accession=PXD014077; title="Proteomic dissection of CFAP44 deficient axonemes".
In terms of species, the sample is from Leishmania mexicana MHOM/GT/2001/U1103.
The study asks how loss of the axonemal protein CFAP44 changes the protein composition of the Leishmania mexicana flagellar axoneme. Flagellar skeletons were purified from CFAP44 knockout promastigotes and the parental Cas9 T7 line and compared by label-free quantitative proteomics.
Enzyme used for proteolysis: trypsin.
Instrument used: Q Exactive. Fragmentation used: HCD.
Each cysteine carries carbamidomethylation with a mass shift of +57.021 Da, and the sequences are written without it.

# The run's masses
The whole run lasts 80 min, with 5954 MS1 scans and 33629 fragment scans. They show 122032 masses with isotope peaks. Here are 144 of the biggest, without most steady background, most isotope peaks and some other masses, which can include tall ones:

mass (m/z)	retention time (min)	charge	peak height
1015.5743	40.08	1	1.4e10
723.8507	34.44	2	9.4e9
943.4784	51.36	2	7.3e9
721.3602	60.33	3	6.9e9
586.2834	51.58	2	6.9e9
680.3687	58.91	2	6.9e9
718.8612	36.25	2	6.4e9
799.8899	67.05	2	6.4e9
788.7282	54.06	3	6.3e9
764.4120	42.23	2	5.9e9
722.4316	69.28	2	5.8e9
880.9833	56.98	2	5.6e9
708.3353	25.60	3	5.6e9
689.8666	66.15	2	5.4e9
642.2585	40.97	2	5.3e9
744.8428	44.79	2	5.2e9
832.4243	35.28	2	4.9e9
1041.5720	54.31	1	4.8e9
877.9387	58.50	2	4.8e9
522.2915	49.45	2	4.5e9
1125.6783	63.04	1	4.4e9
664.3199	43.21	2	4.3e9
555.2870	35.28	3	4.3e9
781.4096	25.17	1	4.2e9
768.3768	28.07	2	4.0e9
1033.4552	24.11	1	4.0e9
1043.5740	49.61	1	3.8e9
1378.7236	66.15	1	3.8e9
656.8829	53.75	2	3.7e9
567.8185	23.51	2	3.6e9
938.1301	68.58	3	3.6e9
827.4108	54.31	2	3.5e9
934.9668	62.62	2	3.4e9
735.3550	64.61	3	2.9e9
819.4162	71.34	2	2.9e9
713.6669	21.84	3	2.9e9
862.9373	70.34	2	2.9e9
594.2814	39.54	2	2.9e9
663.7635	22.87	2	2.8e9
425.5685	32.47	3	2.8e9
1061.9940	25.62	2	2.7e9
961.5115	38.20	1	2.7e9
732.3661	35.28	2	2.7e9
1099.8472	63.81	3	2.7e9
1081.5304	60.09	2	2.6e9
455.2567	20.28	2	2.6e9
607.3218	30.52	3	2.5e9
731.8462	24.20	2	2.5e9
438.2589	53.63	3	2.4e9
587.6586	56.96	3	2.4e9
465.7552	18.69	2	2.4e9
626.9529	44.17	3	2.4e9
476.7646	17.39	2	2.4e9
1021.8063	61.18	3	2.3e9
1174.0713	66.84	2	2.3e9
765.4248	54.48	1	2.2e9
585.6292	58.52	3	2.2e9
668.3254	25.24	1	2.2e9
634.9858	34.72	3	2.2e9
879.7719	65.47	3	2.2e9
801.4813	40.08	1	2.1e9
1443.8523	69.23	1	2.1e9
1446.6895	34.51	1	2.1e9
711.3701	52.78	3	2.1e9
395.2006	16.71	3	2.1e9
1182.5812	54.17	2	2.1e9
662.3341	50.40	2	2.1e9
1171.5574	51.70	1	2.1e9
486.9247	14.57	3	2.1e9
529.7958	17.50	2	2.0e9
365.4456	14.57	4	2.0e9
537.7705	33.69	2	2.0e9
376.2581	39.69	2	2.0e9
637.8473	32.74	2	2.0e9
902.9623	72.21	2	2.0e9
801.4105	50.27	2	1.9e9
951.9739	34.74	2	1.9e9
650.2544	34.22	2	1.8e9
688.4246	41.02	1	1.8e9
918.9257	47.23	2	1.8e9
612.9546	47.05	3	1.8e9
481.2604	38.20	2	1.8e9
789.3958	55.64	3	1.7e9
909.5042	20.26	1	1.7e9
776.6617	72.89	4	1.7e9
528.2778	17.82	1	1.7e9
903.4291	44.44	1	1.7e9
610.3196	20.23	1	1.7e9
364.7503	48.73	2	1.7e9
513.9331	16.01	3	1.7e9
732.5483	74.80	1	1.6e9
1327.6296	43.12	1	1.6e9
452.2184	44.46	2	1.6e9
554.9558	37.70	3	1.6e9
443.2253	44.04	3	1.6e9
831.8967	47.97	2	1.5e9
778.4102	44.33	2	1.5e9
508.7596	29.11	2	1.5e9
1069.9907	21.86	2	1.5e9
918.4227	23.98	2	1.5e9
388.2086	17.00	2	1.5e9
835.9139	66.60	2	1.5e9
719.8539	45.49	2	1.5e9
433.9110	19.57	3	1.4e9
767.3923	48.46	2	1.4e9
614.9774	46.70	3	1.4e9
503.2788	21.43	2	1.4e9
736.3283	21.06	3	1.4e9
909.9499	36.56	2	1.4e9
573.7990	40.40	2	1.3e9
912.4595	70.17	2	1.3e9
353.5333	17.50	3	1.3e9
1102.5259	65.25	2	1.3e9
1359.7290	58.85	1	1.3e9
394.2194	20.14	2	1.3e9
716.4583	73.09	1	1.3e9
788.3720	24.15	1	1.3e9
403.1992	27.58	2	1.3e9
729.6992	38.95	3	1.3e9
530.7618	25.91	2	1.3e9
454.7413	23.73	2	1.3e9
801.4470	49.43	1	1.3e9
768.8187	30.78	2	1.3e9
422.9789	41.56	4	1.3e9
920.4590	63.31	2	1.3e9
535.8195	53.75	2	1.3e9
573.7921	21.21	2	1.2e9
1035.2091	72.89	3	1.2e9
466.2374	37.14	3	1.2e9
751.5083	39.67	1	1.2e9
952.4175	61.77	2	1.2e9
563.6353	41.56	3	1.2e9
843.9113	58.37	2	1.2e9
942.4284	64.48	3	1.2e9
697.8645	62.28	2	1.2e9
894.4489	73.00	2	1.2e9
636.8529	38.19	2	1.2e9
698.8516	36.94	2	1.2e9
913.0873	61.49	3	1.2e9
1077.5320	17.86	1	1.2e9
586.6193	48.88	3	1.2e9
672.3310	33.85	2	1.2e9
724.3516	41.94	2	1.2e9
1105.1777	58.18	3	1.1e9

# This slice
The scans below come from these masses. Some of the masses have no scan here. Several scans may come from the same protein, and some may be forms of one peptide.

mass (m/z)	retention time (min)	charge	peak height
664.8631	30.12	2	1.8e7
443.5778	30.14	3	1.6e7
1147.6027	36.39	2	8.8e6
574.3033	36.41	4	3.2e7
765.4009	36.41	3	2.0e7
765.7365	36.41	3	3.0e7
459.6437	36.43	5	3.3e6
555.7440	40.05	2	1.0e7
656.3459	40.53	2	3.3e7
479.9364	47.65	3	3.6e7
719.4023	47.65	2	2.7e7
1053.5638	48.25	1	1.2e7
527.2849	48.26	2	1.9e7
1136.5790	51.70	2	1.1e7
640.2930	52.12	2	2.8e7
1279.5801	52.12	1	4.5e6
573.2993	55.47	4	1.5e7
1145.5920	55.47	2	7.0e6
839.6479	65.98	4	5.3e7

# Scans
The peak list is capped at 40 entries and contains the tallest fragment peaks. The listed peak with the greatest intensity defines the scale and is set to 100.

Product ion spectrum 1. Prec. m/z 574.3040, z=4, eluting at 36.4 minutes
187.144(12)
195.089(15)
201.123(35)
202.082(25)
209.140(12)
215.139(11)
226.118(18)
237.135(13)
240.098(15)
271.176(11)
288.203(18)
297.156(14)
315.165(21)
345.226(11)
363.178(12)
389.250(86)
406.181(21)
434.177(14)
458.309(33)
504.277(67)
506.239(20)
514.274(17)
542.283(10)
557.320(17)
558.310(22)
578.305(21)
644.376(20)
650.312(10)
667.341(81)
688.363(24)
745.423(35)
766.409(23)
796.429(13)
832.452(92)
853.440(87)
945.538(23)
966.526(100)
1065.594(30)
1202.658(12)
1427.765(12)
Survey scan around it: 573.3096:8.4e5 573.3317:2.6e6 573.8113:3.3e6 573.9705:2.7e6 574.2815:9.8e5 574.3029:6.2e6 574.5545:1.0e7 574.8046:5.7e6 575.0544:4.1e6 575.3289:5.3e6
Peak assignments: y2+ (288.203), y3+ (389.250), y4+ (504.277), y5+ (667.341), y6+ (766.409), y7+ (853.440), y8+ (966.526), y9+ (1065.594), y10+ (1202.658), y12+ (1427.765), b2+ (201.123), y2-NH3+ (271.176), y5-NH3+ (650.312), int(TL-CO) (187.144), int(GH) (195.089), int(HV-CO) (209.140), int(TL) (215.139), int(PQ) (226.118), int(HV) (237.135), int(PQH) (363.178)
ID: SIEQGHSKPQHVLSVYDTLR - 0.99
Source protein: Coiled-coil domain-containing protein 135 (LMXM_05_1020, E9AKK8)

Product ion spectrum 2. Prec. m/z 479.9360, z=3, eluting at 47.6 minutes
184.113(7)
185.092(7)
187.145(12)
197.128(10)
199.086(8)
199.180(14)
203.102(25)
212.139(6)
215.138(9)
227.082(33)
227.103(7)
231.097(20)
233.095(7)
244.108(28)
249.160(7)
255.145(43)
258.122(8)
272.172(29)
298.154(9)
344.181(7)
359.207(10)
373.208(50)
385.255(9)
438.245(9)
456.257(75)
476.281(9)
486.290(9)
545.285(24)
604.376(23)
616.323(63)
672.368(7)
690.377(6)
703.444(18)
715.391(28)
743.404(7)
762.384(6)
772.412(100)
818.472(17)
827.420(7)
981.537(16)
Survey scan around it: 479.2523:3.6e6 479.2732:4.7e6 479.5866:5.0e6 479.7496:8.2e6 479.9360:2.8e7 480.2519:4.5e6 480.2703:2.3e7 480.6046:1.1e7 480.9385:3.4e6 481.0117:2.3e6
Peak assignments: y5+ (604.376), y6+ (703.444), y7+ (818.472), y8+ (981.537), b2+ (231.097), b3+ (344.181), a2+ (203.102)
ID: TELLYDVSTLRK - 0.99
Source protein: Coiled-coil domain-containing protein 135 (LMXM_05_1020, E9AKK8)
Probable co-eluting peptide: LTAWLPEK [z=2] - b2+ (215.138), y3+ (373.208), y4+ (486.290), y5+ (672.368), y6+ (743.404)

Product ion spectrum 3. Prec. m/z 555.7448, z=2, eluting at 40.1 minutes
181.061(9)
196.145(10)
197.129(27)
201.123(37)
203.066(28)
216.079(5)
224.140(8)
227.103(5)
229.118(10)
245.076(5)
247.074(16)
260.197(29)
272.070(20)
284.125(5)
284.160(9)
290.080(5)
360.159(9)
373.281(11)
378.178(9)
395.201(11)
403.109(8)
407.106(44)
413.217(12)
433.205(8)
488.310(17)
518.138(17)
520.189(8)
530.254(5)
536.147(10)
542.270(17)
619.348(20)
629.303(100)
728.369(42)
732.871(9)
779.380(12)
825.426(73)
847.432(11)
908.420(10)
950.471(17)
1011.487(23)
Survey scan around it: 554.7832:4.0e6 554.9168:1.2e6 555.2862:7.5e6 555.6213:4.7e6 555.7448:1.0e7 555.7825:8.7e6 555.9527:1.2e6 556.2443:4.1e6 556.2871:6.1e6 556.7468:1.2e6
Peak assignments: y2+ (260.197), y3+ (373.281), y4+ (488.310), y5+ (619.348), y6+ (779.380), y7+ (908.420), b2+ (203.066)
ID: SDECMDILK - 0.99
Source protein: Coiled-coil domain-containing protein 135 (LMXM_05_1020, E9AKK8)
Probable co-eluting peptide: VGEPVSFYGR [z=2] - y3+ (395.201), y4+ (542.270), y5+ (629.303), y6+ (728.369), y7+ (825.426), y9+ (1011.487)

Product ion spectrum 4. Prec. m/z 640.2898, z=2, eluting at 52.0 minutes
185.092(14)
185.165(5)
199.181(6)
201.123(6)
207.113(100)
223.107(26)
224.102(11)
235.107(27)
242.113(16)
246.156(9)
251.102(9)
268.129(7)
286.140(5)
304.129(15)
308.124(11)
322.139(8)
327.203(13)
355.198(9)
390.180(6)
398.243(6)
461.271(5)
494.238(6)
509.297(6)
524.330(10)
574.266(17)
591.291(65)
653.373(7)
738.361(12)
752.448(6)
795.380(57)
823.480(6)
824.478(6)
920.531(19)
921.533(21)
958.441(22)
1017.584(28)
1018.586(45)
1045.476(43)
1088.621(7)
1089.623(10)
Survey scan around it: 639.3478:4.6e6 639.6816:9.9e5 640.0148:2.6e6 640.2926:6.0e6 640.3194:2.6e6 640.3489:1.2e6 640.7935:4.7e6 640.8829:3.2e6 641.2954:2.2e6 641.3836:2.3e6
Peak assignments: y4+ (494.238), y5+ (591.291), y6+ (738.361), y7+ (795.380), y8+ (958.441), y9+ (1045.476), b2+ (235.107), b3+ (322.139), y3-NH3+ (390.180), y5-NH3+ (574.266), b3-H2O+ (304.129), a2+ (207.113), int(PS) (185.092), int(SY-CO) (223.107), int(SY) (251.102), int(PST-H2O) (268.129), int(PST) (286.140), int(SYG) (308.124)
ID: SFSYGFPSTMR - 0.90
Source protein: Coiled-coil domain-containing protein 135 (LMXM_05_1020, E9AKK8)
Probable co-eluting peptide: SAISDPSGLAPPAVEHVIR [z=3] - y4+ (524.330), y5+ (653.373), y7+ (823.480), y8+ (920.531), y9+ (1017.584), y10+ (1088.621)

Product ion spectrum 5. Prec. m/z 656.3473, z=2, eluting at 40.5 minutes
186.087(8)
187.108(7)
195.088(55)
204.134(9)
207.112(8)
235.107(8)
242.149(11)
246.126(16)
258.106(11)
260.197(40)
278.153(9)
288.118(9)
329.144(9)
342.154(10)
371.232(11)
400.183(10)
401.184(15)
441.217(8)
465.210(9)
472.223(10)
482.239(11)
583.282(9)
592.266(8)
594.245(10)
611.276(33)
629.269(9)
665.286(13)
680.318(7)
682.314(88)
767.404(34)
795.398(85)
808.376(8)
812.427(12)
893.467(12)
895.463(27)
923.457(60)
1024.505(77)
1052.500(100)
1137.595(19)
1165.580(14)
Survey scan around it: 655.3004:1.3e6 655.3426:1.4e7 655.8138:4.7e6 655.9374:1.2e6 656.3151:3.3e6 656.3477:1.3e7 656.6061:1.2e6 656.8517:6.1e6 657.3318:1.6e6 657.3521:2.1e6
Peak assignments: y2+ (260.197), b4+ (482.239), b5+ (611.276), b6+ (682.314), b7+ (795.398), b8+ (923.457), b9+ (1052.500), b10+ (1165.580), y3-H2O+ (371.232), b4-NH3+ (465.210), b5-NH3+ (594.245), b6-NH3+ (665.286), a5+ (583.282), a7+ (767.404), a8+ (895.463), a9+ (1024.505), a10+ (1137.595), int(LQ) (242.149), int(QE) (258.106)
ID: [Gln->pyro-Glu]-QVRDEALQELK - 0.99
Source protein: Coiled-coil domain-containing protein 135 (LMXM_05_1020, E9AKK8)

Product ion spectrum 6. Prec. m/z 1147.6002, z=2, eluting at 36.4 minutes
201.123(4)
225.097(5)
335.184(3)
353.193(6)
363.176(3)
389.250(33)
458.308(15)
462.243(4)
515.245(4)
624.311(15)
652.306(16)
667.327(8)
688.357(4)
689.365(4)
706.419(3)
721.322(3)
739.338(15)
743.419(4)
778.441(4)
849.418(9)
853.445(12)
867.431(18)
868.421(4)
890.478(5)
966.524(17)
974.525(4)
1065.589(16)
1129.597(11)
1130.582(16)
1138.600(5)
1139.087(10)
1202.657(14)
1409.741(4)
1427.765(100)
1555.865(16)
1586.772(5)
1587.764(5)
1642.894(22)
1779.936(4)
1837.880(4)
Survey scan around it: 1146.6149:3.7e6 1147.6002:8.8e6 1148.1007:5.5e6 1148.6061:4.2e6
The same neutral mass as scan 1, in a different charge state and at about the same time. Shared peaks include scan 1's b2+, y3+, y7+, y8+, y9+, y10+ and y12+.
Peak assignments: y3+ (389.250), y7+ (853.445), y8+ (966.524), y9+ (1065.589), y10+ (1202.657), y12+ (1427.765), y13+ (1555.865), y13++ (778.441), y14+ (1642.894), y15+ (1779.936), y15++ (890.478), b2+ (201.123), b5+ (515.245), b6+ (652.306), b7+ (739.338), b8+ (867.431), y12-H2O+ (1409.741), b7-H2O+ (721.322), b8-H2O+ (849.418), a6+ (624.311), precursor-H2O++ (1138.600), precursor-NH3++ (1139.087), int(HS) (225.097), int(HSK-H2O) (335.184), int(HSK) (353.193), int(PQH) (363.176), int(PQHV) (462.243)
ID: SIEQGHSKPQHVLSVYDTLR - 0.99
Source protein: Coiled-coil domain-containing protein 135 (LMXM_05_1020, E9AKK8)

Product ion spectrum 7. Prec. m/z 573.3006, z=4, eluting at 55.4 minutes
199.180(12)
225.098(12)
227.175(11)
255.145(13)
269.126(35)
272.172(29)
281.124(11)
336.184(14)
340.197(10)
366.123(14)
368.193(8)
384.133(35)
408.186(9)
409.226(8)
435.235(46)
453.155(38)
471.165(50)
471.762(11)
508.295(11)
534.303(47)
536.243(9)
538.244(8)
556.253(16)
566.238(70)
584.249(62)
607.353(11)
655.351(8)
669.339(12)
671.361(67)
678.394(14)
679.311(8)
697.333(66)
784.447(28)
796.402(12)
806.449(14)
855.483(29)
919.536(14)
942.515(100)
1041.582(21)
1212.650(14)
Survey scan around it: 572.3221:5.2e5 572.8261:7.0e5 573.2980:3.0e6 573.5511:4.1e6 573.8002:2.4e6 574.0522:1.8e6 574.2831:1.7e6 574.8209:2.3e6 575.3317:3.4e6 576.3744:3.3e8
Peak assignments: y2+ (272.172), y3+ (435.235), y4+ (534.303), y5+ (671.361), y5++ (336.184), y6+ (784.447), y7+ (855.483), y8+ (942.515), y8++ (471.762), y9+ (1041.582), y11+ (1212.650), y12++ (655.351), b3+ (384.133), b4+ (471.165), b5+ (584.249), b6+ (697.333), b7+ (796.402), y2-NH3+ (255.145), b3-H2O+ (366.123), b4-H2O+ (453.155), b5-H2O+ (566.238), a5+ (556.253), a6+ (669.339), int(LI-CO) (199.180), int(HS) (225.098), int(LI) (227.175), int(PGN) (269.126), int(PGNV) (368.193)
ID: DMHSLIVQGPGNVSALHVYPR - 0.99
Source protein: Coiled-coil domain-containing protein 135 (LMXM_05_1020, E9AKK8)

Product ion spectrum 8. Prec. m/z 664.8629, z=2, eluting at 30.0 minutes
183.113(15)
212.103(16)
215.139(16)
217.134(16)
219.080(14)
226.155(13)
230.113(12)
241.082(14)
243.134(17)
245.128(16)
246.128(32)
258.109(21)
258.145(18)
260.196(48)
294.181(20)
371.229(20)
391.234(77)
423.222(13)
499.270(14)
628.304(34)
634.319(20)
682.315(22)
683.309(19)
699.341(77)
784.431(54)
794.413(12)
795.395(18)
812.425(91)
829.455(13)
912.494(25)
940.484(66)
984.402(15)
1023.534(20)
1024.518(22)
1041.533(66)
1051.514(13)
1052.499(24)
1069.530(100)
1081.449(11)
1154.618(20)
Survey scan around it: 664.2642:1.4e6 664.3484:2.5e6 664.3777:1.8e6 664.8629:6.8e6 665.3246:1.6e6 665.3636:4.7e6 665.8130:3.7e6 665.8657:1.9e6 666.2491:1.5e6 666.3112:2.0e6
Relative to scan 5, this peptide measures about 17.03 Da heavier. The peaks in common include that scan's y2+. Moved by the same mass: that scan's b5+ to 628.304, b6+ to 699.341, b7+ to 812.425, b8+ to 940.484, b9+ to 1069.530.
Peak assignments: y2+ (260.196), b5+ (628.304), b6+ (699.341), b7+ (812.425), b8+ (940.484), b9+ (1069.530), y3-H2O+ (371.229), b6-NH3+ (682.315), b7-H2O+ (794.413), b7-NH3+ (795.395), b9-H2O+ (1051.514), b9-NH3+ (1052.499), a7+ (784.431), a8+ (912.494), a9+ (1041.533), int(EL-CO) (215.139), int(QE-CO) (230.113), int(EL) (243.134), int(QE) (258.109)
ID: QVRDEALQELK - 0.99
Source protein: Coiled-coil domain-containing protein 135 (LMXM_05_1020, E9AKK8)

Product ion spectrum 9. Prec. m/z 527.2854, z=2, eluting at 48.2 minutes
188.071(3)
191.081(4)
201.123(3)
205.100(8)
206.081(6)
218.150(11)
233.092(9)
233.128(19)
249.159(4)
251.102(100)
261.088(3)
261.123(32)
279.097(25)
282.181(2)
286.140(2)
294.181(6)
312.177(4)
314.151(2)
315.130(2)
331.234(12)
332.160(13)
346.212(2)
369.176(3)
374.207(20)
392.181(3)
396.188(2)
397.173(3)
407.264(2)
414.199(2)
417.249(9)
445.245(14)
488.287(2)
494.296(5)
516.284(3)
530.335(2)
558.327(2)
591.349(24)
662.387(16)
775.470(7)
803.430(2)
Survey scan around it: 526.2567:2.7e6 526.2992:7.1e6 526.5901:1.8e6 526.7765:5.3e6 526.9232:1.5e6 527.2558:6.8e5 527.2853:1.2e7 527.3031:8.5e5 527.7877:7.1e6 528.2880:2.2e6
Peak assignments: y2+ (218.150), y3+ (331.234), y4+ (494.296), y5+ (591.349), y6+ (662.387), y7+ (775.470), b2+ (279.097), b3+ (392.181), y2-NH3+ (201.123), b2-H2O+ (261.088), a2+ (251.102), int(PY-CO) (233.128), int(PY) (261.123), int(LAP) (282.181), int(APY) (332.160), int(PYI) (374.207), int(YLAP) (445.245)
ID: DYLAPYIAK - 0.99
Source protein: Coiled-coil domain-containing protein 135 (LMXM_05_1020, E9AKK8)

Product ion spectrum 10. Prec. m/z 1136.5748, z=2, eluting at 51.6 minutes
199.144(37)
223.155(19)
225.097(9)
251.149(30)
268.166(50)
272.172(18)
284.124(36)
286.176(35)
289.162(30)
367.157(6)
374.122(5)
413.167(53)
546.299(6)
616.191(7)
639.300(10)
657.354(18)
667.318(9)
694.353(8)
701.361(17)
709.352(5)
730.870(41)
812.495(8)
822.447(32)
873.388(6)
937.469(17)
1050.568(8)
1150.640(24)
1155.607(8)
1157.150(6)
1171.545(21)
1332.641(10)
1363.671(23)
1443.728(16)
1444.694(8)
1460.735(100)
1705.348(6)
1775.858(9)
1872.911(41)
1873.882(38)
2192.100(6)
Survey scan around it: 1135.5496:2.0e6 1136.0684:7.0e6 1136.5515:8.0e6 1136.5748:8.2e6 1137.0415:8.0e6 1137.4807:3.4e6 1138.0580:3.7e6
Peak assignments: y4+ (546.299), y5+ (709.352), y6+ (822.447), y7+ (937.469), y8+ (1050.568), y11+ (1363.671), y12+ (1460.735), y12++ (730.870), y15+ (1775.858), y16+ (1872.911), b2+ (199.144), b3+ (286.176), y12-NH3+ (1443.728), b3-H2O+ (268.166), int(PGE) (284.124), int(PGEE) (413.167), int(PPSELD) (639.300)
ID: VVSLPGEEPPSELDLYNERK as its M+1 isotope - 0.99
Source protein: Coiled-coil domain-containing protein 135 (LMXM_05_1020, E9AKK8)

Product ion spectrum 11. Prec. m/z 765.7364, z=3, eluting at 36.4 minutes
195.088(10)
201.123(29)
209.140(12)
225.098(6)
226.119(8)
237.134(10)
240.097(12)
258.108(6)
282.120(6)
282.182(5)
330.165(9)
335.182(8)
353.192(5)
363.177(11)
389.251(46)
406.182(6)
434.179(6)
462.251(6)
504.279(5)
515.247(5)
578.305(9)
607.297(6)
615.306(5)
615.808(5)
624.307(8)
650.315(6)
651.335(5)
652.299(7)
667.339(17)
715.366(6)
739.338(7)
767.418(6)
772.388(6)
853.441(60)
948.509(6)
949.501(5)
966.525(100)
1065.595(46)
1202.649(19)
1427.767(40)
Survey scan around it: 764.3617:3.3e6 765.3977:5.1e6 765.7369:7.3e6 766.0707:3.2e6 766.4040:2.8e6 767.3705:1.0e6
Peak assignments: y3+ (389.251), y4+ (504.279), y5+ (667.339), y7+ (853.441), y8+ (966.525), y9+ (1065.595), y10+ (1202.649), y12+ (1427.767), b2+ (201.123), b3+ (330.165), b5+ (515.247), b6+ (652.299), b7+ (739.338), b11++ (615.306), y5-NH3+ (650.315), y8-H2O+ (948.509), y8-NH3+ (949.501), a6+ (624.307), int(GH) (195.088), int(HV-CO) (209.140), int(HS) (225.098), int(PQ) (226.119), int(HV) (237.134), int(EQ-H2O) (240.097), int(EQ) (258.108), int(GHS) (282.120), int(HSK-H2O) (335.182), int(HSK) (353.192), int(PQH) (363.177), b11++ iso1 (615.808)
ID: SIEQGHSKPQHVLSVYDTLR as its M+1 isotope - 0.99
Source protein: Coiled-coil domain-containing protein 135 (LMXM_05_1020, E9AKK8)

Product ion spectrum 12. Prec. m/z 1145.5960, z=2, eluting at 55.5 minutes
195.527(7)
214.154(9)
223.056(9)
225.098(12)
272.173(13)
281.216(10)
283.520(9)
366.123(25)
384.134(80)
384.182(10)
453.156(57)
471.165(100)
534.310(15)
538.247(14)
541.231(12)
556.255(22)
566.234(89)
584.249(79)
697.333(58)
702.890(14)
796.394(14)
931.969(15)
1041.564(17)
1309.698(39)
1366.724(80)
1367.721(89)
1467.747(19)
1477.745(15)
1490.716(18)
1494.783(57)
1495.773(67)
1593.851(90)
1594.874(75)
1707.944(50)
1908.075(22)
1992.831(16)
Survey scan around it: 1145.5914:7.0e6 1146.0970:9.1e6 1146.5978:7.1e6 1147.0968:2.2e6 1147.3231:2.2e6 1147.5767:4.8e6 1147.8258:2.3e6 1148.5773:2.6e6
Same neutral mass as scan 7, in a different charge state and at about the same time. Shared peaks include scan 7's b3+, b4+, b5+, b6+, b7+, y2+ and y4+.
Peak assignments: y2+ (272.173), y4+ (534.310), y12+ (1309.698), y13+ (1366.724), y14+ (1494.783), y15+ (1593.851), b3+ (384.134), b4+ (471.165), b5+ (584.249), b6+ (697.333), b7+ (796.394), y14-NH3+ (1477.745), b3-H2O+ (366.123), b4-H2O+ (453.156), b5-H2O+ (566.234), a5+ (556.255), int(HS) (225.098), y13+ iso1 (1367.721)
ID: DMHSLIVQGPGNVSALHVYPR - 0.99
Source protein: Coiled-coil domain-containing protein 135 (LMXM_05_1020, E9AKK8)

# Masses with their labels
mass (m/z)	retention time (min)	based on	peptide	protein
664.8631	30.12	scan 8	QVRDEALQELK	Coiled-coil domain-containing protein 135 (E9AKK8)
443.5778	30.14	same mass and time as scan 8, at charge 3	QVRDEALQELK	Coiled-coil domain-containing protein 135 (E9AKK8)
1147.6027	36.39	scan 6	SIEQGHSKPQHVLSVYDTLR	Coiled-coil domain-containing protein 135 (E9AKK8)
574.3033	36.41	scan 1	SIEQGHSKPQHVLSVYDTLR	Coiled-coil domain-containing protein 135 (E9AKK8)
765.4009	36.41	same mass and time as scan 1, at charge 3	SIEQGHSKPQHVLSVYDTLR	Coiled-coil domain-containing protein 135 (E9AKK8)
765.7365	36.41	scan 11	SIEQGHSKPQHVLSVYDTLR as its M+1 isotope	Coiled-coil domain-containing protein 135 (E9AKK8)
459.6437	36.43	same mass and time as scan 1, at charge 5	SIEQGHSKPQHVLSVYDTLR	Coiled-coil domain-containing protein 135 (E9AKK8)
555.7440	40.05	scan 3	SDECMDILK	Coiled-coil domain-containing protein 135 (E9AKK8)
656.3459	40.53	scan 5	[Gln->pyro-Glu]-QVRDEALQELK	Coiled-coil domain-containing protein 135 (E9AKK8)
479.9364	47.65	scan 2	TELLYDVSTLRK	Coiled-coil domain-containing protein 135 (E9AKK8)
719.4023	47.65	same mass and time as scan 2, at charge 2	TELLYDVSTLRK	Coiled-coil domain-containing protein 135 (E9AKK8)
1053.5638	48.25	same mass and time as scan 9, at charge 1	DYLAPYIAK	Coiled-coil domain-containing protein 135 (E9AKK8)
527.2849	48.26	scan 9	DYLAPYIAK	Coiled-coil domain-containing protein 135 (E9AKK8)
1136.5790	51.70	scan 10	VVSLPGEEPPSELDLYNERK as its M+1 isotope	Coiled-coil domain-containing protein 135 (E9AKK8)
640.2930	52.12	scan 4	SFSYGFPSTMR	Coiled-coil domain-containing protein 135 (E9AKK8)
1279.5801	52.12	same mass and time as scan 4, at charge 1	SFSYGFPSTMR	Coiled-coil domain-containing protein 135 (E9AKK8)
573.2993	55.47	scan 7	DMHSLIVQGPGNVSALHVYPR	Coiled-coil domain-containing protein 135 (E9AKK8)
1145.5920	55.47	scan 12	DMHSLIVQGPGNVSALHVYPR	Coiled-coil domain-containing protein 135 (E9AKK8)
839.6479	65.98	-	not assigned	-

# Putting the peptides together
- Scans 1, 2, 3, 4, 5, 6, 7, 8, 9, 10, 11 and 12: 8 peptides of Coiled-coil domain-containing protein 135 (LMXM_05_1020, E9AKK8). These scans cover residues 540-551, 567-577, 580-600, 692-711, 728-756, 782-790 and 813-823 of its 919 residues.